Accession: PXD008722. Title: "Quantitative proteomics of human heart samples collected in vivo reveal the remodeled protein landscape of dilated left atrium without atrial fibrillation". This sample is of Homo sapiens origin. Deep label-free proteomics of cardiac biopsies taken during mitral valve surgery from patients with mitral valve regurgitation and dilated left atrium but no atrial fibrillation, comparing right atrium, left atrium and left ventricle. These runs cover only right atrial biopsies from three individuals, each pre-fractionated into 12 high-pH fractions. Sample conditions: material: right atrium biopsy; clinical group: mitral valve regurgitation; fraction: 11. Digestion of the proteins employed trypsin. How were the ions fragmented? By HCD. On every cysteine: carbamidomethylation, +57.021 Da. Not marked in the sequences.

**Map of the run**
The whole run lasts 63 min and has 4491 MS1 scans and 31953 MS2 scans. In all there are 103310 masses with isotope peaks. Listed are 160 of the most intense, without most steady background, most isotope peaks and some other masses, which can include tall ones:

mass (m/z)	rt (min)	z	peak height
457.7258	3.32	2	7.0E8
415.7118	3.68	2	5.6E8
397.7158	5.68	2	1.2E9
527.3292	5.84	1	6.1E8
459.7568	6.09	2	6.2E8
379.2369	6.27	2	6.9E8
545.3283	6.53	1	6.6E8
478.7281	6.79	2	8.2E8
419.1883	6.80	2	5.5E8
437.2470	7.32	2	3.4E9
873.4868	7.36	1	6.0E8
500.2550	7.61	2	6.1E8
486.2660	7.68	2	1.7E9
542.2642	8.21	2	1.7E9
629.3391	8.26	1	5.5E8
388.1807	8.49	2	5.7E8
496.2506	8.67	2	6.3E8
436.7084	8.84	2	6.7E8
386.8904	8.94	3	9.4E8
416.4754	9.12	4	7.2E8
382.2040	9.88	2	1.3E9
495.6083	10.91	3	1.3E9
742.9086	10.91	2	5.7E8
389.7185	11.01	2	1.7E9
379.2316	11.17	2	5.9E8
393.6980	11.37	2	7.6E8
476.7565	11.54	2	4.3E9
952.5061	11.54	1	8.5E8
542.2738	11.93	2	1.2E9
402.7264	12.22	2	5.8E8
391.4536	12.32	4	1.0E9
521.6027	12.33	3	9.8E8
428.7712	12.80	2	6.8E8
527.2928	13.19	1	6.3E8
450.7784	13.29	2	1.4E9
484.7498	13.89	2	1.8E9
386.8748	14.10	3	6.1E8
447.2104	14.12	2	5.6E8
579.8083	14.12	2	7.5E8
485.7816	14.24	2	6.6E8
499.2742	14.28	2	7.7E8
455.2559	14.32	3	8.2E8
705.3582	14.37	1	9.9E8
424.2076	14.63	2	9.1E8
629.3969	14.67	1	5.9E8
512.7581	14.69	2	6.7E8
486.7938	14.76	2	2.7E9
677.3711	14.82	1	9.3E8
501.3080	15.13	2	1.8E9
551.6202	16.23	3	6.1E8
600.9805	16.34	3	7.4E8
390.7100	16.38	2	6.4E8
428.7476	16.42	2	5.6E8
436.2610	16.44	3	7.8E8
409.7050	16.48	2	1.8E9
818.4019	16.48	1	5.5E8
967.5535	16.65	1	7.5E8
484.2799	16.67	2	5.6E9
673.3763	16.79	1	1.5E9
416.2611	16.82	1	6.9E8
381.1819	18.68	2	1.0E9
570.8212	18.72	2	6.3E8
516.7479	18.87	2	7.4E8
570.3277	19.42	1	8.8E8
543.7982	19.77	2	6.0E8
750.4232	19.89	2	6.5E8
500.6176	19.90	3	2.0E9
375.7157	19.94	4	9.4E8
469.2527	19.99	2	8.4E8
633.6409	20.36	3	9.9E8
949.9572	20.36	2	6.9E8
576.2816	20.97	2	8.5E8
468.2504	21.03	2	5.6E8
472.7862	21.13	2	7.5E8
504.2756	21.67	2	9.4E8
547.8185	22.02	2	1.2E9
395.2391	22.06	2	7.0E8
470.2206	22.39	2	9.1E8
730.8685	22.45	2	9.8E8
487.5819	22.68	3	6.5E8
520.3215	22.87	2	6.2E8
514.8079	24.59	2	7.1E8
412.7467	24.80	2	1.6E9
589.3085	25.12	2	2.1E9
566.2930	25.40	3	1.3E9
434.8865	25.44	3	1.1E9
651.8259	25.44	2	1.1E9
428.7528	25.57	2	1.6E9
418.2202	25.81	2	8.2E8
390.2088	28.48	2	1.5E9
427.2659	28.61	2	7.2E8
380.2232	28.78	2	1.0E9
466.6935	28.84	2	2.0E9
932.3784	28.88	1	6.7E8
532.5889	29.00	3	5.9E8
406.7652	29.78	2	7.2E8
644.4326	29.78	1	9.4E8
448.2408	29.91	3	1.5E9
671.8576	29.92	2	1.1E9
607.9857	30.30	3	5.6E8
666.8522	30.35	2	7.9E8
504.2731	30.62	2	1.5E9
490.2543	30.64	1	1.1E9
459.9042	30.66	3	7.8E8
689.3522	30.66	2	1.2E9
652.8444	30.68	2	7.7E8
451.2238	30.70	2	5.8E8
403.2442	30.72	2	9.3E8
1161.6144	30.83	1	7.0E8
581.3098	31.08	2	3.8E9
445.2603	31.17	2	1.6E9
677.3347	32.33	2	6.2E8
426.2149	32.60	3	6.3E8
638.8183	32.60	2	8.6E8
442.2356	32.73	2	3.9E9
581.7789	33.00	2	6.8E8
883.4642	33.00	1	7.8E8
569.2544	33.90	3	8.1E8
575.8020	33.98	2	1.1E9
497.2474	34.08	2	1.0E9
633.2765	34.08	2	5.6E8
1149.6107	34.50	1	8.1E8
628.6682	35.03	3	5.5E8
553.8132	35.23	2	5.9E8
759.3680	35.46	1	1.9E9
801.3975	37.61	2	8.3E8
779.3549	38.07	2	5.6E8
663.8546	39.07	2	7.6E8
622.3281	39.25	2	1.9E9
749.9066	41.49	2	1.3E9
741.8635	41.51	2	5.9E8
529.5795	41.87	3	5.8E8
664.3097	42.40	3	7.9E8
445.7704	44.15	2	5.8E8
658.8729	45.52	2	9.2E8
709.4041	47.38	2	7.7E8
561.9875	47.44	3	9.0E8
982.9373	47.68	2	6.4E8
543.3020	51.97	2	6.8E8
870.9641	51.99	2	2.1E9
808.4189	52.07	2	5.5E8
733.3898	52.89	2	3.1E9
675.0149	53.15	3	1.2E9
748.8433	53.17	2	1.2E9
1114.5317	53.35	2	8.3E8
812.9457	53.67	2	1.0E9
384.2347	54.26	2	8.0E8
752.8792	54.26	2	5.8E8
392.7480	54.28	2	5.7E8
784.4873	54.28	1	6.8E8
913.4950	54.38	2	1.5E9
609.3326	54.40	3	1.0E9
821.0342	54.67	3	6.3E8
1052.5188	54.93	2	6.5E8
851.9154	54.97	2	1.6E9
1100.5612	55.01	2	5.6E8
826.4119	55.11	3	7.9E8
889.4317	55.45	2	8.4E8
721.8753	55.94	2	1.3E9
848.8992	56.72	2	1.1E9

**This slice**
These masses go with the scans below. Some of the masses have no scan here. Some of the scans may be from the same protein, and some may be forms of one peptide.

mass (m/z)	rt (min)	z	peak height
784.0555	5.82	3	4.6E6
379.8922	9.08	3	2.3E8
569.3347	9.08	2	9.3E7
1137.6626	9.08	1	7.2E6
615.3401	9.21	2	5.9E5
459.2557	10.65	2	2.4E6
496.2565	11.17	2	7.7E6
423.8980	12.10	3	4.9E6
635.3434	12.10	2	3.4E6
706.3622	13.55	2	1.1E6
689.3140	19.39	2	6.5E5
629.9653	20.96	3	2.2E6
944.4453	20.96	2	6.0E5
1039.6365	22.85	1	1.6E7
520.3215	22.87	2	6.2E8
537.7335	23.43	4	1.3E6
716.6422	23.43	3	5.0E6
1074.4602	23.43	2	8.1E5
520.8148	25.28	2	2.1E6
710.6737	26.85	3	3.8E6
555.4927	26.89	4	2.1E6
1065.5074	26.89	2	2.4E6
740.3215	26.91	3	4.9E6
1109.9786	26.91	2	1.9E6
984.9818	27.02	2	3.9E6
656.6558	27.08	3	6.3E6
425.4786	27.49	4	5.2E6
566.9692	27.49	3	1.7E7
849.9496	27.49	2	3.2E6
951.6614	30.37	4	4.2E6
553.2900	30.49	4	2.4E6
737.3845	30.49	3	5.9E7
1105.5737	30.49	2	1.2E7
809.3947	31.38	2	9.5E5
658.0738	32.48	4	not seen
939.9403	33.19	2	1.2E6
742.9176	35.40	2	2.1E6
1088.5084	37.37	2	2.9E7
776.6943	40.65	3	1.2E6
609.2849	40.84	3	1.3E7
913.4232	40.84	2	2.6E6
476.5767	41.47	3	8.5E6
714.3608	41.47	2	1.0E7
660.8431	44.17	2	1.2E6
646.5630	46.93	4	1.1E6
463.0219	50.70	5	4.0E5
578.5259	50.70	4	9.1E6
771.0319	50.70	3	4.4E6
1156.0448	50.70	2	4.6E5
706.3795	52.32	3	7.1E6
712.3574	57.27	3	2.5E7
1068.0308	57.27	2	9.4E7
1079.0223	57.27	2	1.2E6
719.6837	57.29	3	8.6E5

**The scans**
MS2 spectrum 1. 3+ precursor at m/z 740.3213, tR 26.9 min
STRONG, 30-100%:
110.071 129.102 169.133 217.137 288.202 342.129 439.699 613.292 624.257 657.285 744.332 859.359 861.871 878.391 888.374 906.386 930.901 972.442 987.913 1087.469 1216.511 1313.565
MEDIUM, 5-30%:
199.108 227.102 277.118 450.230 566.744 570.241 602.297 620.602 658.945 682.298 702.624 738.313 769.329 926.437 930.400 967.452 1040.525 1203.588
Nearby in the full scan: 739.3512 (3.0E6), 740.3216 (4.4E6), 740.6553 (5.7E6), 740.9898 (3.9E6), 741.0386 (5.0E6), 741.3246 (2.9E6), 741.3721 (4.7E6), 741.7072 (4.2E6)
Matched peaks: 450.230 (y4), 613.292 (y5 +Y), 744.332 (y6 +M), 859.359 (y7 +D), 972.442 (y8 +I), 1087.469 (y9 +D), 1216.511 (y10 +E), 1313.565 (y11 +P), 657.285 (y11++), 861.871 (y15++), 930.400 (y16++ +H), 620.602 (y16+++), 987.913 (y17++ +D), 658.945 (y17+++), 702.624 (y18+++ +M), 682.298 (b6), 769.329 (b7 +S), 906.386 (b8 +H), 566.744 (b10++ +PE), 624.257 (b11++ +D), 738.313 (b13++ +ID), 888.374 (b8-H2O), 217.137 (a2), 878.391 (a8), 199.108 (int. PE-CO), 227.102 (int. PE), 342.129 (int. PED), 570.241 (int. PEDID), 110.071 (immonium H), 930.901 (y16++ iso1)
Top candidate: LMDHGQSHPEDIDMYSTRS [99%]

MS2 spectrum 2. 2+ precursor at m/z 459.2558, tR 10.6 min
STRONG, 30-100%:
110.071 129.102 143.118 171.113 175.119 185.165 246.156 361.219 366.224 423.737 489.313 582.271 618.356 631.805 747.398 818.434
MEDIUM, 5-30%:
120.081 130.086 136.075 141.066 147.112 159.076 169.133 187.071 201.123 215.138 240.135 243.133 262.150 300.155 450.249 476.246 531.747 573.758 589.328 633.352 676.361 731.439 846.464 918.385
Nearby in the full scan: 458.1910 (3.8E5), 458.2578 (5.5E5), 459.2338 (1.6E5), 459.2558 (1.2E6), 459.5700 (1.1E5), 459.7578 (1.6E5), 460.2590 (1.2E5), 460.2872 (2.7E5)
Matched peaks: 175.119 (y1 +R), 262.150 (y2 +S), 361.219 (y3 +V), 489.313 (y4 +K), 618.356 (y5 +E), 747.398 (y6 +E), 171.113 (b2 +GL), 300.155 (b3 +E), 143.118 (a2), 450.249 (p-H2O++)
Top candidate: GLEEKVSR [99%]

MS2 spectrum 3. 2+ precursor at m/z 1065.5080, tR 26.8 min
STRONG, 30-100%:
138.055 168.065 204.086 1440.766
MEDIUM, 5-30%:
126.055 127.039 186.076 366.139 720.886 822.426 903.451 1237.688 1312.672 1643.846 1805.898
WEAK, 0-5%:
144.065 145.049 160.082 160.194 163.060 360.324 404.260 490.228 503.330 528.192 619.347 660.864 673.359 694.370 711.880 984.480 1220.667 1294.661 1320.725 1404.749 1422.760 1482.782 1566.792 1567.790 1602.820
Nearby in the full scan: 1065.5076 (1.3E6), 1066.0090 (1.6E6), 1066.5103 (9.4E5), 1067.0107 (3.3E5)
Matched peaks: 404.260 (y3 +TRK), 503.330 (y4 +V), 490.228 (b5-H2O), 138.055 (ox HexNAc fragment), 144.065 (ox HexNAc fragment), 168.065 (ox HexNAc-2H2O), 186.076 (ox HexNAc-H2O), 204.086 (ox HexNAc), 366.139 (ox HexHexNAc), 528.192 (ox Hex2HexNAc), 619.347 (Y0++), 720.886 (Y1++), 822.426 (Y2++), 903.451 (Y3++), 984.480 (Y4++), 1237.688 (Y0), 1440.766 (Y1), 1643.846 (Y2), 1805.898 (Y3)
Top candidate: GSLSYLN[+892.3172]VTRK [90%]

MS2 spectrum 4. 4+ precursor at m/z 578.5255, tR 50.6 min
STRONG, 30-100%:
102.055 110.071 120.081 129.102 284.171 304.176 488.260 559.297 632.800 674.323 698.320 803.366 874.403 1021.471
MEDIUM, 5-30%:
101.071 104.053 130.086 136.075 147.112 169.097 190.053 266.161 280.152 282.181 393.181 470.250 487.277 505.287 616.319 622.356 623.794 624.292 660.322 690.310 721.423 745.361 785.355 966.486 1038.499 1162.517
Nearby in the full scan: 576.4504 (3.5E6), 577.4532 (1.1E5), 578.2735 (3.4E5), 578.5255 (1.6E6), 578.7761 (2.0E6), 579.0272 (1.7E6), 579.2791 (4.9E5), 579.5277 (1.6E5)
Matched peaks: 147.112 (y1 +K), 284.171 (y2 +H), 559.297 (y5 +AGF), 280.152 (y5++), 674.323 (y6 +D), 803.366 (y7 +E), 1162.517 (y10 +DMI), 304.176 (b2 +RF), 488.260 (b4 +PS), 616.319 (b5 +Q), 745.361 (b6 +E), 874.403 (b7 +E), 1021.471 (b8 +F), 632.800 (b10++ +KD), 698.320 (b11++ +M), 129.102 (y1-H2O), 130.086 (y1-NH3), 266.161 (y2-H2O), 785.355 (y7-H2O), 393.181 (y7-H2O++), 470.250 (b4-H2O), 623.794 (b10-H2O++), 624.292 (b10-NH3++), 101.071 (immonium Q), 102.055 (immonium E), 104.053 (immonium M), 110.071 (immonium H), 120.081 (immonium F)
Top candidate: RFPSQEEFKDMIEDAGFHK [99%]

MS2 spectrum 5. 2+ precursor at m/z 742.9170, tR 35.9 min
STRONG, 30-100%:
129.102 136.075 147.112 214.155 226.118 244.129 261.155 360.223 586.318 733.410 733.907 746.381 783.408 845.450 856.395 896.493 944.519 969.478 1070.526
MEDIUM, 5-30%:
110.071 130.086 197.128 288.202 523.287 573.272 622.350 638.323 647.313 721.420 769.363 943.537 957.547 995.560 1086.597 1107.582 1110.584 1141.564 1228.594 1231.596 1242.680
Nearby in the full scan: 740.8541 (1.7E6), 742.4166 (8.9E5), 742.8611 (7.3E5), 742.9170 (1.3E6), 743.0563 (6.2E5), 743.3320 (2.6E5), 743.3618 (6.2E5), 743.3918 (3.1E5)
Matched peaks: no assignments
Top candidate: no confident match

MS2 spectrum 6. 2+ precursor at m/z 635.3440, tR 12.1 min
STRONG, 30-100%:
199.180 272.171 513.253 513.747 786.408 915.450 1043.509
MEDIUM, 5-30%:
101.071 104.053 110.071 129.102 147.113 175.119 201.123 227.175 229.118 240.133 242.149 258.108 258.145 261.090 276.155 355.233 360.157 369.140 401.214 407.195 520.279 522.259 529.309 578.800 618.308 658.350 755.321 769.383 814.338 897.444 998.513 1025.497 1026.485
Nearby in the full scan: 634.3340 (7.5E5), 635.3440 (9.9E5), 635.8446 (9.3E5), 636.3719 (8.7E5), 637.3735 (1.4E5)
Matched peaks: 175.119 (y1 +R), 272.171 (y2 +P), 401.214 (y3 +E), 529.309 (y4 +K), 658.350 (y5 +E), 786.408 (y6 +Q), 915.450 (y7 +E), 1043.509 (y8 +Q), 522.259 (y8++), 578.800 (y9++ +I), 227.175 (b2 +LI), 355.233 (b3 +Q), 998.513 (b8), 769.383 (y6-NH3), 897.444 (y7-H2O), 1025.497 (y8-H2O), 1026.485 (y8-NH3), 513.253 (y8-H2O++), 513.747 (y8-NH3++), 199.180 (a2), 240.133 (int. EK-H2O), 242.149 (int. IQ), 258.108 (int. QE), 258.145 (int. EK), 101.071 (immonium Q)
Top candidate: LIQEQEKEPR [99%]

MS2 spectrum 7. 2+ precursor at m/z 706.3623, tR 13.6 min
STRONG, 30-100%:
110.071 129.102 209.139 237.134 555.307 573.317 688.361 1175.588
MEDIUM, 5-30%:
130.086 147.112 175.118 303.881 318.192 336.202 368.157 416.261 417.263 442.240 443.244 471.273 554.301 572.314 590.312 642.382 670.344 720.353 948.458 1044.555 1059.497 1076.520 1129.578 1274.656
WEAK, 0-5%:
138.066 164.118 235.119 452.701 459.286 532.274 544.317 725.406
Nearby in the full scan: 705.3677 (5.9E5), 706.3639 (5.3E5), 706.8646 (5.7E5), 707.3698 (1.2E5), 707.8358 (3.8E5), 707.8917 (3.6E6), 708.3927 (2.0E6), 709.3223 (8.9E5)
Matched peaks: no assignments
Top candidate: no reliable match

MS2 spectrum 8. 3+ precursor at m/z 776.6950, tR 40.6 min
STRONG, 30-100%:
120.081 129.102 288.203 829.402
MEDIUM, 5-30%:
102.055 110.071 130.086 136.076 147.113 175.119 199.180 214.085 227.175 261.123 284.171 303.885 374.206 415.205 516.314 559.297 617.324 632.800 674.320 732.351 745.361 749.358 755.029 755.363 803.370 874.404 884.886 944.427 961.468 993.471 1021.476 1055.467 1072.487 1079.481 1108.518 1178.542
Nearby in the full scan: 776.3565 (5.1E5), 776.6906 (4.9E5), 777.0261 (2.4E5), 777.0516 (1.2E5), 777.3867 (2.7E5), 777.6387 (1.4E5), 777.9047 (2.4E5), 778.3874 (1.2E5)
Matched peaks: 147.113 (y1 +K), 284.171 (y2 +H), 559.297 (y5 +AGF), 674.320 (y6 +D), 803.370 (y7 +E), 745.361 (b6), 874.404 (b7 +E), 1021.476 (b8 +F), 632.800 (b10++ +KD), 884.886 (b14++), 129.102 (y1-H2O), 130.086 (y1-NH3), 993.471 (a8), 755.029 (p-CH4SO+++), 102.055 (immonium E), 110.071 (immonium H), 120.081 (immonium F), 755.363 (p-CH4SO+++ iso1)
Top candidate: RFPSQEEFKDM[+15.9949]IEDAGFHK isolated at M+1 [99%]

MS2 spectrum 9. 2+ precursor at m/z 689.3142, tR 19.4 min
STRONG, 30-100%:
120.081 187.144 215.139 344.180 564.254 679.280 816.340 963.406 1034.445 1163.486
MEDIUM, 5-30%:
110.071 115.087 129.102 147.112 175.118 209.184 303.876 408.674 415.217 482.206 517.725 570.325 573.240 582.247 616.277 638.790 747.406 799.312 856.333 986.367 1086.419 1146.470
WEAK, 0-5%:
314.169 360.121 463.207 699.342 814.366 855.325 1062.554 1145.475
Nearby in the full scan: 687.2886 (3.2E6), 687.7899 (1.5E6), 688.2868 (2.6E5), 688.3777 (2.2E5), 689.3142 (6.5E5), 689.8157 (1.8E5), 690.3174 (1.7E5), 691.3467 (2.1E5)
Matched peaks: 463.207 (y3 +CRQ), 564.254 (y4 +T), 679.280 (y5 +D), 816.340 (y6 +H), 408.674 (y6++), 963.406 (y7 +F), 482.206 (y7++), 1034.445 (y8 +A), 517.725 (y8++), 1163.486 (y9 +E), 582.247 (y9++), 638.790 (y10++ +L), 215.139 (b2 +TL), 344.180 (b3 +E), 415.217 (b4 +A), 699.342 (b6 +FH), 814.366 (b7 +D), 616.277 (b10++ +TCR), 799.312 (y6-NH3), 1145.475 (y9-H2O), 1146.470 (y9-NH3), 573.240 (y9-H2O++), 187.144 (a2), 314.169 (int. LEA), 110.071 (immonium H), 120.081 (immonium F)
Top candidate: TLEAFHDTCRQ [99%]

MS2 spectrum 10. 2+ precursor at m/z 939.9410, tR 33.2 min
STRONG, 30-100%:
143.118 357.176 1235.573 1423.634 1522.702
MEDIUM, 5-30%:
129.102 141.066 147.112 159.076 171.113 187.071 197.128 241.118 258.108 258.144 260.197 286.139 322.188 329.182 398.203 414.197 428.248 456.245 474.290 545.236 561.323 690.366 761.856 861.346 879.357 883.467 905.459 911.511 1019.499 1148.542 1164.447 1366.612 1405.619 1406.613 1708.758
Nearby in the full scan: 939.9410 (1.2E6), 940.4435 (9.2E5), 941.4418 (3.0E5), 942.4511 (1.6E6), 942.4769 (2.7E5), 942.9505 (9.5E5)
Matched peaks: 147.112 (y1 +K), 260.197 (y2 +I), 474.290 (y4 +DV), 561.323 (y5 +S), 690.366 (y6 +E), 905.459 (y8 +SQ), 1019.499 (y9 +N), 1148.542 (y10 +E), 1235.573 (y11 +S), 1366.612 (y12 +M), 1423.634 (y13 +G), 1522.702 (y14 +V), 761.856 (y14++), 1708.758 (y16 +N[+0.9840]A), 171.113 (b2 +AV), 286.139 (b3 +N[+0.9840]), 357.176 (b4 +A), 456.245 (b5 +V), 129.102 (y1-H2O), 1405.619 (y13-H2O), 1406.613 (y13-NH3), 143.118 (a2), 258.144 (a3), 329.182 (a4), 428.248 (a5), 159.076 (int. N[+0.9840]A-CO), 187.071 (int. N[+0.9840]A), 258.108 (int. QE)
Top candidate: AVN[+0.9840]AVGMSENSQESDVIK [99%]

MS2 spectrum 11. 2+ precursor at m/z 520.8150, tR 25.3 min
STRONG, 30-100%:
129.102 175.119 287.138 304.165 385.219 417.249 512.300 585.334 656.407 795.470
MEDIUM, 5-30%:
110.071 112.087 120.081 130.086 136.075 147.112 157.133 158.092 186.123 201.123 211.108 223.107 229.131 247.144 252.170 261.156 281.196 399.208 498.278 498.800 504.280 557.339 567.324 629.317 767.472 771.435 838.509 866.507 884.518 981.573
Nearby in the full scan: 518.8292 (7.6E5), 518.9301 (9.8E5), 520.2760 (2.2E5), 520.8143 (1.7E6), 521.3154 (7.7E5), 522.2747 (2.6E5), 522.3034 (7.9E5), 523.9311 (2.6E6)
Matched peaks: 175.119 (y1 +R), 557.339 (y5), 656.407 (y6 +V), 771.435 (y7 +N[+0.9840]), 884.518 (y8 +L), 385.219 (b3 +RLN[+0.9840]), 585.334 (b5 +VT), 795.470 (b7 +PL), 866.507 (b8 +A), 158.092 (y1-NH3), 229.131 (y2-NH3), 567.324 (b5-H2O), 767.472 (a7), 838.509 (a8), 512.300 (p-NH3++), 201.123 (int. VT), 112.087 (immonium R-NH3)
Top candidate: RLN[+0.9840]VTPLAR [99%]

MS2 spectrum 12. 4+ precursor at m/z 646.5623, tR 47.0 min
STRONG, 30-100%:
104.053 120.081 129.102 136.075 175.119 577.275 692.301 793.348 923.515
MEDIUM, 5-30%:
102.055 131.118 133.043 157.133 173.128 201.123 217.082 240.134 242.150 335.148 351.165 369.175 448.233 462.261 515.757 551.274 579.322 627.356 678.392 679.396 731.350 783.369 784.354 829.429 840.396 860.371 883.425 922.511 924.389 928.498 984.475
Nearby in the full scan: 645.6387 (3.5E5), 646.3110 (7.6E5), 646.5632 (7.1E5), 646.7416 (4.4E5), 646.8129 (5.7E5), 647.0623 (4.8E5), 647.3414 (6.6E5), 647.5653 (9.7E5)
Matched peaks: 175.119 (y1 +R), 335.148 (y2 +C), 448.233 (y3 +I), 577.275 (y4 +E), 692.301 (y5 +D), 793.348 (y6 +T), 924.389 (y7 +M), 829.429 (b7), 928.498 (b8 +V), 102.055 (immonium E), 104.053 (immonium M), 133.043 (immonium C(cam))
Top candidate: IKEVTEEVANKVSCAMTDEICR isolated at M+1 [90%]

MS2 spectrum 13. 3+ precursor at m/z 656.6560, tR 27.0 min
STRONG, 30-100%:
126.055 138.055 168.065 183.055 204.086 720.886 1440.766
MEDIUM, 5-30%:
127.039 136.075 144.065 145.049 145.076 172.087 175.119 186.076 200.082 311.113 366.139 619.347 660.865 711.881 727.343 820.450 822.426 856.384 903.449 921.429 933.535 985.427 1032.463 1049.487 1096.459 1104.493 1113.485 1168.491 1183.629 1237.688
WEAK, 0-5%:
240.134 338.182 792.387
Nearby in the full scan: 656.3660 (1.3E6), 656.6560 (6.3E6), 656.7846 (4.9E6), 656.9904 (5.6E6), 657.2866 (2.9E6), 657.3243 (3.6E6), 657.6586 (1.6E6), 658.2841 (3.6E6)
Matched peaks: no assignments
Top candidate: no confident match

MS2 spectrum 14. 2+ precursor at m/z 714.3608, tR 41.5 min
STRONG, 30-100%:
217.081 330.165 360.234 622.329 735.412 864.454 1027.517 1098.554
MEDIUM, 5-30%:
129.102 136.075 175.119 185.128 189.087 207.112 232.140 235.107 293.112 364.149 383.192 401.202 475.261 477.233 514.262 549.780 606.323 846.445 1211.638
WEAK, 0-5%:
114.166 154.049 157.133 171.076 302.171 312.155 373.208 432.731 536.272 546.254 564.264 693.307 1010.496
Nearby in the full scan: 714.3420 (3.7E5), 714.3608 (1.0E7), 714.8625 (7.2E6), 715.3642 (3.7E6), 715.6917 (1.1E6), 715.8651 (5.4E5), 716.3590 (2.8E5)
Matched peaks: 175.119 (y1 +R), 232.140 (y2 +G), 360.234 (y3 +K), 475.261 (y4 +D), 622.329 (y5 +F), 735.412 (y6 +I), 864.454 (y7 +E), 432.731 (y7++), 1027.517 (y8 +Y), 514.262 (y8++), 1098.554 (y9 +A), 549.780 (y9++), 1211.638 (y10 +L), 606.323 (y10++), 217.081 (b2 +SE), 330.165 (b3 +L), 401.202 (b4 +A), 564.264 (b5 +Y), 693.307 (b6 +E), 846.445 (y7-H2O), 1010.496 (y8-NH3), 312.155 (b3-H2O), 383.192 (b4-H2O), 546.254 (b5-H2O), 189.087 (a2), 302.171 (a3), 373.208 (a4), 536.272 (a5), 157.133 (int. LA-CO), 185.128 (int. LA), 207.112 (int. AY-CO), 235.107 (int. AY), 293.112 (int. YE), 364.149 (int. AYE), 477.233 (int. ELAY), 136.075 (immonium Y)
Top candidate: SELAYEIFDKGR [99%]

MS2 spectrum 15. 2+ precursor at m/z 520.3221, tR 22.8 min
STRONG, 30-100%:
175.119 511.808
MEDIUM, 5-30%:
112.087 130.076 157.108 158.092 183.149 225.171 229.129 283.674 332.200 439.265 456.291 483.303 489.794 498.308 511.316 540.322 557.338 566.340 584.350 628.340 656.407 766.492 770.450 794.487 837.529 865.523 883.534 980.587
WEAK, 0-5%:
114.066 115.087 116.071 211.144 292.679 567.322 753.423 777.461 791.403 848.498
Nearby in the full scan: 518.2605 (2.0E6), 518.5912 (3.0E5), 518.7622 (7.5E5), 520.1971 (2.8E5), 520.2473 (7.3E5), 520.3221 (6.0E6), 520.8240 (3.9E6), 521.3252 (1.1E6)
Compared with scan 11, the neutral mass is about 0.99 Da lighter. The peaks in common include scan 11's y1, y5 and y6. Shifted by that mass: that scan's b5 to 584.350, b7 to 794.487, b8 to 865.523, y7 to 770.450, y8 to 883.534.
Matched peaks: 175.119 (y1 +R), 456.291 (y4 +PLA), 557.338 (y5 +T), 656.407 (y6 +V), 770.450 (y7 +N), 883.534 (y8 +L), 483.303 (b4), 584.350 (b5 +T), 292.679 (b5++), 794.487 (b7 +PL), 865.523 (b8 +A), 157.108 (y1-H2O), 158.092 (y1-NH3), 229.129 (y2-NH3), 439.265 (y4-NH3), 753.423 (y7-NH3), 566.340 (b5-H2O), 567.322 (b5-NH3), 283.674 (b5-H2O++), 332.200 (b6-H2O++), 777.461 (b7-NH3), 848.498 (b8-NH3), 766.492 (a7), 837.529 (a8), 511.316 (p-H2O++), 511.808 (p-NH3++), 183.149 (int. PL-CO), 211.144 (int. PL), 112.087 (immonium R-NH3)
Top candidate: RLNVTPLAR [99%]

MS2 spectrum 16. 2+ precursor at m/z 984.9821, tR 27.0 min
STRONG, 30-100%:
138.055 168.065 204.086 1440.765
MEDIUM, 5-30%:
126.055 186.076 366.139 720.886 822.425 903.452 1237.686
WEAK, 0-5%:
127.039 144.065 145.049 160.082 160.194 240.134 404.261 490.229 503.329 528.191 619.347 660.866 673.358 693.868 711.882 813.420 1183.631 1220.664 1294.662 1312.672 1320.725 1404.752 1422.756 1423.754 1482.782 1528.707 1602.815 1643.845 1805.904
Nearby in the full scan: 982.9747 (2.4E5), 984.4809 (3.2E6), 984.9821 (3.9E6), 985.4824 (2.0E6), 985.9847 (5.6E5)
Matched peaks: 404.261 (y3 +TRK), 503.329 (y4 +V), 240.134 (b3-H2O), 490.229 (b5-H2O), 138.055 (ox HexNAc fragment), 144.065 (ox HexNAc fragment), 168.065 (ox HexNAc-2H2O), 186.076 (ox HexNAc-H2O), 204.086 (ox HexNAc), 366.139 (ox HexHexNAc), 528.191 (ox Hex2HexNAc), 619.347 (Y0++), 720.886 (Y1++), 822.425 (Y2++), 903.452 (Y3++), 1237.686 (Y0), 1440.765 (Y1), 1643.845 (Y2), 1805.904 (Y3)
Top candidate: GSLSYLN[+730.2644]VTRK isolated at M+1 [90%]

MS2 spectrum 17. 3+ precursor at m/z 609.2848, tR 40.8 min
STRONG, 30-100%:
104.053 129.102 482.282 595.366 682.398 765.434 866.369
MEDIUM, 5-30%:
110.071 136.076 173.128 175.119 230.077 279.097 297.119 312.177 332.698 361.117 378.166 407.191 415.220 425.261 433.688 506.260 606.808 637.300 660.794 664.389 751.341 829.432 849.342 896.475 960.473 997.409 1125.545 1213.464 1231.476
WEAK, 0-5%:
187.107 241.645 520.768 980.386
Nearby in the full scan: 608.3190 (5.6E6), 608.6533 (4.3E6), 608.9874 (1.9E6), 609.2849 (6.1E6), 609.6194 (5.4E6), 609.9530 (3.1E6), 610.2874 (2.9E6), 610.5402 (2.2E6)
Matched peaks: 175.119 (y1 +R), 312.177 (y2 +H), 425.261 (y3 +I), 482.282 (y4 +G), 241.645 (y4++), 595.366 (y5 +L), 682.398 (y6 +S), 829.432 (y7 +M[+15.9949]), 415.220 (y7++), 960.473 (y8 +M), 660.794 (y11++ +MND), 407.191 (b3 +KYD), 506.260 (b4 +V), 637.300 (b5 +M), 751.341 (b6 +N), 866.369 (b7 +D), 433.688 (b7++), 997.409 (b8 +M), 1231.476 (b10 +M[+15.9949]S), 664.389 (y6-H2O), 332.698 (y6-H2O++), 765.434 (y7-CH4SO), 896.475 (y8-CH4SO), 1125.545 (y10-CH4SO), 849.342 (b7-NH3), 980.386 (b8-NH3), 1213.464 (b10-H2O), 230.077 (int. ND), 279.097 (int. YD), 361.117 (int. MND), 378.166 (int. YDV), 104.053 (immonium M), 110.071 (immonium H), 136.076 (immonium Y)
Top candidate: KYDVMNDMM[+15.9949]SLGIHR [99%]

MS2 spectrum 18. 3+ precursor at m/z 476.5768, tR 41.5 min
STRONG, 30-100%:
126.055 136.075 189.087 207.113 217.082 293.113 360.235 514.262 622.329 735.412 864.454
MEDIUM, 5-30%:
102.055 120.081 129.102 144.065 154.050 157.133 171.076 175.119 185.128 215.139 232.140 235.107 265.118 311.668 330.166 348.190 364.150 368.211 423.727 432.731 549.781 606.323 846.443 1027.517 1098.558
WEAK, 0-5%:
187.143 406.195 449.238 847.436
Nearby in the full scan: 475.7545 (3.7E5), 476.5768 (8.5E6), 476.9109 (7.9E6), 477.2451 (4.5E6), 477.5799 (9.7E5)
The same neutral mass as scan 14, in a different charge state and at about the same time. Recurring here: that scan's y6, y7, y7++, y8, y8++, y9, y9++ and y10++.
Matched peaks: 175.119 (y1 +R), 232.140 (y2 +G), 360.235 (y3 +K), 622.329 (y5 +FD), 311.668 (y5++), 735.412 (y6 +I), 368.211 (y6++), 864.454 (y7 +E), 432.731 (y7++), 1027.517 (y8 +Y), 514.262 (y8++), 1098.558 (y9 +A), 549.781 (y9++), 606.323 (y10++ +L), 217.082 (b2 +SE), 330.166 (b3 +L), 846.443 (y7-H2O), 847.436 (y7-NH3), 423.727 (y7-H2O++), 189.087 (a2), 157.133 (int. LA-CO), 185.128 (int. LA), 207.113 (int. AY-CO), 235.107 (int. AY), 265.118 (int. YE-CO), 293.113 (int. YE), 348.190 (int. LAY), 364.150 (int. AYE), 406.195 (int. YEI), 102.055 (immonium E), 120.081 (immonium F), 136.075 (immonium Y)
Top candidate: SELAYEIFDKGR [99%]

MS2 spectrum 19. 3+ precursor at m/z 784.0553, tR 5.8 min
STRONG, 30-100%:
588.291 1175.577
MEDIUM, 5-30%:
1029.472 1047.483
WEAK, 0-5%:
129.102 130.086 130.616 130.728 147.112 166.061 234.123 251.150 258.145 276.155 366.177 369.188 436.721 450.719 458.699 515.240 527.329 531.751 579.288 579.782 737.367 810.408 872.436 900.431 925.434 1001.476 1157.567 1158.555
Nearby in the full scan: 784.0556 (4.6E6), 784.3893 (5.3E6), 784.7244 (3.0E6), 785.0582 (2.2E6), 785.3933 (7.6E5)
Matched peaks: no assignments
Top candidate: none found

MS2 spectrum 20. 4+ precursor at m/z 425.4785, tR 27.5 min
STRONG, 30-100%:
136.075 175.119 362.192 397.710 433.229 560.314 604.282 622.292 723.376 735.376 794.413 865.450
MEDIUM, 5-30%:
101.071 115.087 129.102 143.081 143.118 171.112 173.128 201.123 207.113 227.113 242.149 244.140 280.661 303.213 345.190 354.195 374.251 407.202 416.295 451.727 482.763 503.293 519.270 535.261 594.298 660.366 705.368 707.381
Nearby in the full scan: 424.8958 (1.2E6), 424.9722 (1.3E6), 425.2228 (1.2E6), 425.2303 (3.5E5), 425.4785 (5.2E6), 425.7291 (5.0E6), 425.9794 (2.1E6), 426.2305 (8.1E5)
Matched peaks: 175.119 (y1 +R), 303.213 (y2 +K), 374.251 (y3 +A), 503.293 (y4 +E), 560.314 (y5 +G), 280.661 (y5++), 723.376 (y6 +Y), 362.192 (y6++), 794.413 (y7 +A), 397.710 (y7++), 865.450 (y8 +A), 433.229 (y8++), 482.763 (y9++ +V), 244.140 (b2 +SR), 407.202 (b3 +Y), 535.261 (b4 +Q), 622.292 (b5 +S), 735.376 (b6 +L), 705.368 (y6-H2O), 227.113 (b2-NH3), 604.282 (b5-H2O), 594.298 (a5), 707.381 (a6), 115.087 (int. AA-CO), 143.081 (int. AA), 143.118 (int. VA-CO), 171.112 (int. VA), 173.128 (int. SL-CO), 201.123 (int. SL), 242.149 (int. VAA), 101.071 (immonium Q), 136.075 (immonium Y)
Top candidate: SRYQSLVAAYGEAKR [99%]

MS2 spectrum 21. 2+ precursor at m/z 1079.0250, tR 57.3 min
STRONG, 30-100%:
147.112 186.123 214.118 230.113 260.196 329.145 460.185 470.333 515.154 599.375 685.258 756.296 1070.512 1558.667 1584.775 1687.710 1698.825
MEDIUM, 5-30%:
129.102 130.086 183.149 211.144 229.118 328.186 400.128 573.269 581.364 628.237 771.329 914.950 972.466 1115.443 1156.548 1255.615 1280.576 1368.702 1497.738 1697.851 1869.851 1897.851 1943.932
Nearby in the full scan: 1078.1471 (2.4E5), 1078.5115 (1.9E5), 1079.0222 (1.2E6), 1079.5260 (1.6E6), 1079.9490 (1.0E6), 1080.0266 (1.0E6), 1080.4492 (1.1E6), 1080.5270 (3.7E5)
Matched peaks: 147.112 (y1 +K), 260.196 (y2 +L), 470.333 (y4 +PI), 599.375 (y5 +E), 1156.548 (y9), 1255.615 (y10 +V), 1368.702 (y11 +L), 1497.738 (y12 +E), 1584.775 (y13 +S), 1697.851 (y14 +L), 914.950 (y15++ +M), 1943.932 (y16 +D), 972.466 (y16++), 214.118 (b2 +NV), 329.145 (b3 +D), 460.185 (b4 +M), 573.269 (b5 +L), 1280.576 (b11), 1558.667 (b13 +YD), 1687.710 (b14 +E), 1897.851 (b16 +PI), 129.102 (y1-H2O), 130.086 (y1-NH3), 581.364 (y5-H2O), 771.329 (b7-H2O), 186.123 (a2), 1869.851 (a16), 1070.512 (p-NH3++), 183.149 (int. PI-CO), 211.144 (int. PI)
Top candidate: NVDMLSELVQEYDEPILK plus a sodium ion in place of a proton (+21.982 Da), site not determined [90%]

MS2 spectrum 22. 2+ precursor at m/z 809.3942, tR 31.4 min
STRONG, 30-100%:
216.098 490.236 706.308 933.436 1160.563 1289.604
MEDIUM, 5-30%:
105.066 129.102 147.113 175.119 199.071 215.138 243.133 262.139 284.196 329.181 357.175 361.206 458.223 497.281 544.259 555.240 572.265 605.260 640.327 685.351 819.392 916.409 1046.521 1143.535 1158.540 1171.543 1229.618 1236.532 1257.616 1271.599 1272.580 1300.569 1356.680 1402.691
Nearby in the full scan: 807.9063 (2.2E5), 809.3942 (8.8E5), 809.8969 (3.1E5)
Matched peaks: 175.119 (y1 +R), 490.236 (y5), 605.260 (y6 +N[+0.9840]), 706.308 (y7 +T), 819.392 (y8 +L), 933.436 (y9 +N), 1046.521 (y10 +I), 1160.563 (y11 +N), 1289.604 (y12 +E), 1402.691 (y13 +I), 216.098 (b2 +SQ), 329.181 (b3 +I), 458.223 (b4 +E), 572.265 (b5 +N), 685.351 (b6 +I), 916.409 (y9-NH3), 1143.535 (y11-NH3), 1271.599 (y12-H2O), 1272.580 (y12-NH3), 199.071 (b2-NH3), 555.240 (b5-NH3), 215.138 (int. LT), 243.133 (int. IE), 357.175 (int. IEN)
Top candidate: SQIENINLTN[+0.9840]GSNGR [99%]

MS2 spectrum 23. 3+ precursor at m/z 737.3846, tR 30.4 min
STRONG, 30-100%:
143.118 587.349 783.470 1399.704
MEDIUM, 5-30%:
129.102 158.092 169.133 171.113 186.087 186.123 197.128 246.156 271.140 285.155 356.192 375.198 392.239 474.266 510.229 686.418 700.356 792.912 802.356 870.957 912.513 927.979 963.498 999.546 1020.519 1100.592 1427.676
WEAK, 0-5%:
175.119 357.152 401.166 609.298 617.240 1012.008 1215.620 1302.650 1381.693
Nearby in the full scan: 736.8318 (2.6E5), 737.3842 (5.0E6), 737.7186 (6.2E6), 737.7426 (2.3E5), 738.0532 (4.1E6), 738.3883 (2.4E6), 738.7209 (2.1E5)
Matched peaks: 175.119 (y1 +R), 246.156 (y2 +A), 375.198 (y3 +E), 474.266 (y4 +V), 587.349 (y5 +L), 686.418 (y6 +V), 783.470 (y7 +P), 392.239 (y7++), 912.513 (y8 +E), 999.546 (y9 +S), 1100.592 (y10 +T), 1215.620 (y11 +D), 1302.650 (y12 +S), 1399.704 (y13 +P), 700.356 (y13++), 792.912 (y15++ +GK), 870.957 (y17++ +GV), 927.979 (y18++ +N), 963.498 (y19++ +A), 1020.519 (y20++ +N), 171.113 (b2 +AV), 285.155 (b3 +N), 356.192 (b4 +A), 1427.676 (b15), 158.092 (y1-NH3), 1381.693 (y13-H2O), 1012.008 (y20-NH3++), 510.229 (b6-NH3), 609.298 (b7-NH3), 143.118 (a2), 169.133 (int. PV-CO), 186.087 (int. NA), 186.123 (int. GK), 197.128 (int. PV), 271.140 (int. NGV), 357.152 (int. NANG), 401.166 (int. PSDT), 617.240 (int. PSDTSE)
Top candidate: AVNANGVGKPSDTSEPVLVEAR [99%]

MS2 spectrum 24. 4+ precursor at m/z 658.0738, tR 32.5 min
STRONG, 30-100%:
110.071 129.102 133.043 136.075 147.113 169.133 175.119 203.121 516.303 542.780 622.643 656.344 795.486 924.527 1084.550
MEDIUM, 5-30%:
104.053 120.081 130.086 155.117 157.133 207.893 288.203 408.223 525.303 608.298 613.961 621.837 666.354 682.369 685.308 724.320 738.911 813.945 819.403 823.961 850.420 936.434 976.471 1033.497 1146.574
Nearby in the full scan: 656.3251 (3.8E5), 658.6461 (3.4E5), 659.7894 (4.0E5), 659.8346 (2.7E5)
Matched peaks: 147.113 (y1 +K), 685.308 (y11++), 976.471 (b8), 1033.497 (b9 +G), 1146.574 (b10 +I), 129.102 (y1-H2O), 130.086 (y1-NH3), 157.133 (a2), 104.053 (immonium M), 110.071 (immonium H), 136.075 (immonium Y)
Top candidate: ALIRDYEDGILHENETSHEMKK isolated at M+1 [60%]

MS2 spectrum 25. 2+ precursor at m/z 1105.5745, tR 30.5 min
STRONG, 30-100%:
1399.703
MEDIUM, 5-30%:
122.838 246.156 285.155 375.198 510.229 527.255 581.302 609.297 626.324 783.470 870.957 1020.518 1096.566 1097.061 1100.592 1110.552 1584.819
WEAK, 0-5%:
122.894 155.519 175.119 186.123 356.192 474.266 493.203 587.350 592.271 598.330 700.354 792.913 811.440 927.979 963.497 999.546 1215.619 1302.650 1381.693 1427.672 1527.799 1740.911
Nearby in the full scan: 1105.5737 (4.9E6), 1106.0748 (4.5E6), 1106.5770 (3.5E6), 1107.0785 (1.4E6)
The same neutral mass as scan 23, at another charge and at about the same time. The peaks in common include that scan's y12, y13, y13++, y15++, y17++, y18++, y19++ and y20++.
Matched peaks: 175.119 (y1 +R), 246.156 (y2 +A), 375.198 (y3 +E), 474.266 (y4 +V), 587.350 (y5 +L), 783.470 (y7 +PV), 999.546 (y9 +SE), 1100.592 (y10 +T), 1215.619 (y11 +D), 1302.650 (y12 +S), 1399.703 (y13 +P), 700.354 (y13++), 1527.799 (y14 +K), 1584.819 (y15 +G), 792.913 (y15++), 1740.911 (y17 +GV), 870.957 (y17++), 927.979 (y18++ +N), 963.497 (y19++ +A), 1020.518 (y20++ +N), 285.155 (b3 +AVN), 356.192 (b4 +A), 527.255 (b6 +NG), 626.324 (b7 +V), 811.440 (b9 +GK), 1110.552 (b12 +PSD), 1427.672 (b15 +TSE), 1381.693 (y13-H2O), 510.229 (b6-NH3), 609.297 (b7-NH3), 598.330 (a7), 1096.566 (p-H2O++), 1097.061 (p-NH3++), 186.123 (int. GK)
Top candidate: AVNANGVGKPSDTSEPVLVEAR [99%]

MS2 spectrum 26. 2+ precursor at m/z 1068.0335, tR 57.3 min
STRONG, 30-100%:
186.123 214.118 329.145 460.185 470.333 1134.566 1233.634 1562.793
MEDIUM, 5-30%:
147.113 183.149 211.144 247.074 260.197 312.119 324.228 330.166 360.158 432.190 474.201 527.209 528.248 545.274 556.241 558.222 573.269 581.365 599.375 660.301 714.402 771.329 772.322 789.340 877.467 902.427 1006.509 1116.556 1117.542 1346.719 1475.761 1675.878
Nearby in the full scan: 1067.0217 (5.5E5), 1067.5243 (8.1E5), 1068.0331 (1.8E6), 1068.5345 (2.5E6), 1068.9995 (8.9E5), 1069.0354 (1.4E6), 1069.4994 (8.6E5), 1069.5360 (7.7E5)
Relative to scan 21, the neutral mass is about 21.98 Da lighter. Recurring here: that scan's b2, b3, b4, b5, y1, y2, y4 and y5. Shifted by that mass: scan 21's y9 to 1134.566, y10 to 1233.634, y11 to 1346.719, y12 to 1475.761, y13 to 1562.793.
Matched peaks: 147.113 (y1 +K), 260.197 (y2 +L), 470.333 (y4 +PI), 599.375 (y5 +E), 714.402 (y6 +D), 877.467 (y7 +Y), 1006.509 (y8 +E), 1134.566 (y9 +Q), 1233.634 (y10 +V), 1346.719 (y11 +L), 1475.761 (y12 +E), 1562.793 (y13 +S), 1675.878 (y14 +L), 214.118 (b2 +NV), 329.145 (b3 +D), 460.185 (b4 +M), 573.269 (b5 +L), 660.301 (b6 +S), 789.340 (b7 +E), 902.427 (b8 +L), 581.365 (y5-H2O), 1116.556 (y9-H2O), 1117.542 (y9-NH3), 312.119 (b3-NH3), 556.241 (b5-NH3), 771.329 (b7-H2O), 772.322 (b7-NH3), 186.123 (a2), 432.190 (a4), 545.274 (a5), 183.149 (int. PI-CO), 211.144 (int. PI), 247.074 (int. DM), 324.228 (int. PIL), 330.166 (int. LSE), 360.158 (int. DML)
Top candidate: NVDMLSELVQEYDEPILK [99%]

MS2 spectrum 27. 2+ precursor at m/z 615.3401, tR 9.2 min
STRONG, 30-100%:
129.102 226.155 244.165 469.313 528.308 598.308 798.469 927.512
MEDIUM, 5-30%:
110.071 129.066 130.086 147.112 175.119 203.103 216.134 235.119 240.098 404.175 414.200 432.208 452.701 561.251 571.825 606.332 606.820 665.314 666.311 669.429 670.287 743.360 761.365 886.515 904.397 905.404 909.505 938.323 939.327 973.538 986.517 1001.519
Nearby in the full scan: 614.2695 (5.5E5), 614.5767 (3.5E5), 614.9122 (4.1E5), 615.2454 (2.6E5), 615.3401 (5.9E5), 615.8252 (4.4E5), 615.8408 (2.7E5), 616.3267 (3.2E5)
Matched peaks: 147.112 (y1 +K), 244.165 (y2 +P), 469.313 (y4 +PK), 669.429 (y6 +SL), 798.469 (y7 +E), 927.512 (y8 +E), 528.308 (y9++ +K), 571.825 (y10++ +S), 432.208 (b4), 561.251 (b5 +E), 761.365 (b7 +SL), 986.517 (b9 +PK), 129.102 (y1-H2O), 130.086 (y1-NH3), 226.155 (y2-H2O), 909.505 (y8-H2O), 414.200 (b4-H2O), 743.360 (b7-H2O), 606.332 (p-H2O++), 606.820 (p-NH3++), 216.134 (int. SK)
Top candidate: SSKEESLPKPK [99%]

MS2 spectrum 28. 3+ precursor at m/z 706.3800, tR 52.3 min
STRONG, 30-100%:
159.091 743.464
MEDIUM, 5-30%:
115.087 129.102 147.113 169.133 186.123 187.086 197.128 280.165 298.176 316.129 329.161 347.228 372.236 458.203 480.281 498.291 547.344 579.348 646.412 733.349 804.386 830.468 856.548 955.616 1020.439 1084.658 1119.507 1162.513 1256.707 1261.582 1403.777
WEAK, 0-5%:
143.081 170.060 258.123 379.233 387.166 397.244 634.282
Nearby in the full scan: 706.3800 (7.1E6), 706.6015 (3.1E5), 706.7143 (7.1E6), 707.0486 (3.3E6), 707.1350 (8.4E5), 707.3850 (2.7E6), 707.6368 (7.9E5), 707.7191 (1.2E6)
Matched peaks: 147.113 (y1 +K), 347.228 (y3 +TV), 547.344 (y5 +TV), 646.412 (y6 +V), 743.464 (y7 +P), 372.236 (y7++), 856.548 (y8 +I), 955.616 (y9 +V), 1084.658 (y10 +E), 1256.707 (y12 +GN[+0.9840]), 1403.777 (y13 +F), 830.468 (y16++ +AGK), 143.081 (b2 +AA), 329.161 (b3 +W), 458.203 (b4 +E), 1162.513 (b11), 1261.582 (b12 +V), 129.102 (y1-H2O), 115.087 (a2), 169.133 (int. PV-CO), 186.123 (int. GK), 197.128 (int. PV), 258.123 (int. AW), 280.165 (int. PVT-H2O), 298.176 (int. PVT), 316.129 (int. WE), 387.166 (int. AWE), 397.244 (int. PVTV), 498.291 (int. PVTVT), 159.091 (immonium W)
Top candidate: AAWEAGKFGN[+0.9840]EVIPVTVTVK [95%]

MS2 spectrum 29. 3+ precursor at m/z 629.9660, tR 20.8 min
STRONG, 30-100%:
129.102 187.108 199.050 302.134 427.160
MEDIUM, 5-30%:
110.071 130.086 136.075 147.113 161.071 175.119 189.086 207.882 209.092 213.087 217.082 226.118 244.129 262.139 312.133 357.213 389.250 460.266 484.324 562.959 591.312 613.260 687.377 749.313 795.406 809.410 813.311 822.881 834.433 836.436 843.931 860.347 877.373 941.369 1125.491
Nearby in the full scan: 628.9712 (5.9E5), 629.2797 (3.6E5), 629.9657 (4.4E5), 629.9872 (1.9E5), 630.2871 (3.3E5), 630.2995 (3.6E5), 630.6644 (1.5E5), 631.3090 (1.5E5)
Matched peaks: 147.113 (y1 +K), 262.139 (y2 +D), 813.311 (y6), 941.369 (y7 +Q), 1125.491 (y9 +AI), 822.881 (y13++), 244.129 (b2 +DK), 357.213 (b3 +L), 834.433 (b7), 129.102 (y1-H2O), 130.086 (y1-NH3), 749.313 (y6-CH4SO), 877.373 (y7-CH4SO), 226.118 (b2-H2O), 136.075 (immonium Y)
Top candidate: DKLDKYAIQQM[+15.9949]M[+15.9949]EDK [99%]

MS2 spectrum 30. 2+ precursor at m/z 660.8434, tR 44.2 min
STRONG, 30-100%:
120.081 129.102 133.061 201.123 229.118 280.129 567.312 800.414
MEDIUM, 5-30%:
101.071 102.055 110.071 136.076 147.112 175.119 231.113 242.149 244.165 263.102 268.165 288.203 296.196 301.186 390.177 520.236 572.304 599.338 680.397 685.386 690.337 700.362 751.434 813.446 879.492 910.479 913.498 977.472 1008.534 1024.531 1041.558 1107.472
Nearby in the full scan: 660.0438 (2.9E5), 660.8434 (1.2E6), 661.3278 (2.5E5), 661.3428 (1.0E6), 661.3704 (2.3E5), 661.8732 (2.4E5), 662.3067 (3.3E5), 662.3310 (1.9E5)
Matched peaks: 133.061 (y1 +N), 280.129 (y2 +F), 229.118 (b2 +DI), 599.338 (b5 +LKE), 800.414 (b7 +SN), 913.498 (b8 +I), 1041.558 (b9 +Q), 263.102 (y2-NH3), 390.177 (y3-H2O), 1024.531 (b9-NH3), 201.123 (a2), 242.149 (int. IQ), 101.071 (immonium Q), 102.055 (immonium E), 120.081 (immonium F)
Top candidate: DILKESNIQFN [99%]
Looks chimeric with: LSLEQALPPEPK [z=2] - 147.112 (y1), 244.165 (y2), 567.312 (y5), 680.397 (y6), 751.434 (y7), 879.492 (y8), 1008.534 (y9)

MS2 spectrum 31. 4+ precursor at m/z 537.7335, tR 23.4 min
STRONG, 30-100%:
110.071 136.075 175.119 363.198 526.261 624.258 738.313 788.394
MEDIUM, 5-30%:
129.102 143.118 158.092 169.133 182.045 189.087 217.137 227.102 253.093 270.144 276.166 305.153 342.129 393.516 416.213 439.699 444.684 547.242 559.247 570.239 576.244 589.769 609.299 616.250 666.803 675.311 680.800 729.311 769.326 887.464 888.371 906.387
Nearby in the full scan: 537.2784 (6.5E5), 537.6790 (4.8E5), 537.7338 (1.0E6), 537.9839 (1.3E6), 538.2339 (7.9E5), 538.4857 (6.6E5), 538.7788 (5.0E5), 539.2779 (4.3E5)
Compared with scan 1, the neutral mass is about 71.04 Da lighter. Recurring here: scan 1's b7, b8, b11++ and b13++.
Matched peaks: 175.119 (y1 +R), 276.166 (y2 +T), 363.198 (y3 +S), 526.261 (y4 +Y), 769.326 (b7), 906.387 (b8 +H), 624.258 (b11++ +PED), 680.800 (b12++ +I), 738.313 (b13++ +D), 158.092 (y1-NH3), 609.299 (y5-CH4SO), 888.371 (b8-H2O), 729.311 (b13-H2O++), 217.137 (a2), 189.087 (int. ST), 227.102 (int. PE), 253.093 (int. DH), 342.129 (int. PED), 570.239 (int. PEDID), 110.071 (immonium H), 136.075 (immonium Y)
Top candidate: LMDHGQSHPEDIDM[+15.9949]YSTR [99%]

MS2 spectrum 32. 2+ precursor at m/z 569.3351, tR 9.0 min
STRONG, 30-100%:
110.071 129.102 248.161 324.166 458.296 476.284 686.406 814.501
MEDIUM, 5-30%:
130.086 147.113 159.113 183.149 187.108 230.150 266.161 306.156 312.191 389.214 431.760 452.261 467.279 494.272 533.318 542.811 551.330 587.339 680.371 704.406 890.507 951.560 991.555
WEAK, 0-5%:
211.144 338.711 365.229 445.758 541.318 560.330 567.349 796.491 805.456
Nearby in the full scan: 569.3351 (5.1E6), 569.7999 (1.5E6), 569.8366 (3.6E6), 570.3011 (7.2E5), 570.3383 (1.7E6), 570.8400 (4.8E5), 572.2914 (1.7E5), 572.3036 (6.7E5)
Matched peaks: 147.113 (y1 +K), 248.161 (y2 +T), 458.296 (y4 +PI), 587.339 (y5 +E), 686.406 (y6 +V), 814.501 (y7 +K), 951.560 (y8 +H), 476.284 (y8++), 187.108 (b2 +SV), 324.166 (b3 +H), 452.261 (b4 +K), 551.330 (b5 +V), 680.371 (b6 +E), 389.214 (b7++ +P), 890.507 (b8 +I), 445.758 (b8++), 991.555 (b9 +T), 129.102 (y1-H2O), 130.086 (y1-NH3), 230.150 (y2-H2O), 796.491 (y7-H2O), 467.279 (y8-H2O++), 306.156 (b3-H2O), 533.318 (b5-H2O), 159.113 (a2), 560.330 (p-H2O++), 183.149 (int. PI-CO), 211.144 (int. PI), 266.161 (int. HK), 312.191 (int. PIT), 365.229 (int. VHK), 494.272 (int. HKVE), 110.071 (immonium H)
Top candidate: SVHKVEPITK [99%]

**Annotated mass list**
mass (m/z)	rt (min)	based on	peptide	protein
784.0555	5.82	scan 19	unassigned	-
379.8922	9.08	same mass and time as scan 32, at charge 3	SVHKVEPITK	PSMA2
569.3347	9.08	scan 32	SVHKVEPITK	PSMA2
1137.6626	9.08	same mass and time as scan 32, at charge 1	SVHKVEPITK	PSMA2
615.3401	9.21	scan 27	SSKEESLPKPK	APOOL
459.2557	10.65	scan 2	GLEEKVSR	CGN
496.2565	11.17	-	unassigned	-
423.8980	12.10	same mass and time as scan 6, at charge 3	LIQEQEKEPR	CORIN
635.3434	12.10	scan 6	LIQEQEKEPR	CORIN
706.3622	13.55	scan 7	unassigned	-
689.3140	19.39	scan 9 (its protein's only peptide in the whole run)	TLEAFHDTCRQ	MED27 (rests on one peptide)
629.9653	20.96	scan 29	DKLDKYAIQQM[+15.9949]M[+15.9949]EDK	MYOM2
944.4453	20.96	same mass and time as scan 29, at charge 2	DKLDKYAIQQM[+15.9949]M[+15.9949]EDK	MYOM2
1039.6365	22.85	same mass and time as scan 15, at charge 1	RLNVTPLAR	ACAT1
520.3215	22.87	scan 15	RLNVTPLAR	ACAT1
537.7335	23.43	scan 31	LMDHGQSHPEDIDM[+15.9949]YSTR	APOOL
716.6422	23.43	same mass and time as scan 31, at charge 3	LMDHGQSHPEDIDM[+15.9949]YSTR	APOOL
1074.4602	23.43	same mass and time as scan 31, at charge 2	LMDHGQSHPEDIDM[+15.9949]YSTR	APOOL
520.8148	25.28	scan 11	RLN[+0.9840]VTPLAR	ACAT1
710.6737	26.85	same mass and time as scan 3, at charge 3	GSLSYLN[+892.3172]VTRK	CTSD
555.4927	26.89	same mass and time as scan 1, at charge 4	LMDHGQSHPEDIDMYSTRS	APOOL
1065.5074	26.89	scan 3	GSLSYLN[+892.3172]VTRK	CTSD
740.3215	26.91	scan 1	LMDHGQSHPEDIDMYSTRS	APOOL
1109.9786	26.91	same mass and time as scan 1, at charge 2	LMDHGQSHPEDIDMYSTRS	APOOL
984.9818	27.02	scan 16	GSLSYLN[+730.2644]VTRK isolated at M+1	CTSD
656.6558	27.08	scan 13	unassigned	-
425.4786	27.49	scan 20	SRYQSLVAAYGEAKR	MYOM2
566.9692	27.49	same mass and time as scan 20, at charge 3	SRYQSLVAAYGEAKR	MYOM2
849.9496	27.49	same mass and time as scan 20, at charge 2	SRYQSLVAAYGEAKR	MYOM2
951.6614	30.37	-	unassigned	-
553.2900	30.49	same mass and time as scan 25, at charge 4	AVNANGVGKPSDTSEPVLVEAR	MYOM2
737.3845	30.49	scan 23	AVNANGVGKPSDTSEPVLVEAR	MYOM2
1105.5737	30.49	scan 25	AVNANGVGKPSDTSEPVLVEAR	MYOM2
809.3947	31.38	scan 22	SQIENINLTN[+0.9840]GSNGR	LMOD2
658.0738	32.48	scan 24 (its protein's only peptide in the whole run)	ALIRDYEDGILHENETSHEMKK isolated at M+1 (uncertain)	PARP4, if the peptide is right (rests on one peptide)
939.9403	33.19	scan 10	AVN[+0.9840]AVGMSENSQESDVIK	MYOM2
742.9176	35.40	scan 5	unassigned	-
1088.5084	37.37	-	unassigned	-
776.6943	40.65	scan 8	RFPSQEEFKDM[+15.9949]IEDAGFHK isolated at M+1	COQ5
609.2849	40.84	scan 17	KYDVMNDMM[+15.9949]SLGIHR	COQ5
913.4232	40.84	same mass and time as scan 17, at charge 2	KYDVMNDMM[+15.9949]SLGIHR	COQ5
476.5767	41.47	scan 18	SELAYEIFDKGR	MYOM2
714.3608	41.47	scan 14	SELAYEIFDKGR	MYOM2
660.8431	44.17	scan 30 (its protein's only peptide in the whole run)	DILKESNIQFN	MRPS31 (rests on one peptide)
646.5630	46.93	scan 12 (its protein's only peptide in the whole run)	IKEVTEEVANKVSCAMTDEICR isolated at M+1	MFN1 (rests on one peptide)
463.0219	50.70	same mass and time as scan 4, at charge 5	RFPSQEEFKDMIEDAGFHK	COQ5
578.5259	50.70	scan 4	RFPSQEEFKDMIEDAGFHK	COQ5
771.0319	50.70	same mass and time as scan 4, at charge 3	RFPSQEEFKDMIEDAGFHK	COQ5
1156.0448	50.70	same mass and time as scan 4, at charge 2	RFPSQEEFKDMIEDAGFHK	COQ5
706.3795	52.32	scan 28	AAWEAGKFGN[+0.9840]EVIPVTVTVK	ACAT1
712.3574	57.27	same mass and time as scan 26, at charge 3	NVDMLSELVQEYDEPILK	NAP1L4
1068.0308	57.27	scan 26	NVDMLSELVQEYDEPILK	NAP1L4
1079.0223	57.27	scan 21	NVDMLSELVQEYDEPILK with a sodium ion in place of a proton (+21.982 Da) (unlocalised)	NAP1L4
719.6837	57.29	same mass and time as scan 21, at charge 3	NVDMLSELVQEYDEPILK plus a sodium ion in place of a proton (+21.982 Da), site not determined	NAP1L4

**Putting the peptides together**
- Scans 1, 27 and 31: 3 peptides of MICOS complex subunit MIC27 (APOOL, Q6UXV4). These scans cover residues 186-196 and 250-268 of its 268 residues.
- Scans 4, 8 and 17: 2 peptides of 2-methoxy-6-polyprenyl-1,4-benzoquinol methylase, mitochondrial (COQ5, Q5HYK3). These scans cover residues 78-92 and 290-308 of its 327 residues.
- Scans 10, 14, 18, 20, 23, 25 and 29: 5 peptides of Myomesin-2 (MYOM2, P54296). These scans cover residues 87-101, 124-138, 686-703, 889-910 and 1020-1031 of its 1465 residues.
- Scans 11, 15 and 28: 2 peptides of Acetyl-CoA acetyltransferase, mitochondrial (ACAT1, P24752). These scans cover residues 224-243 and 303-311 of its 427 residues.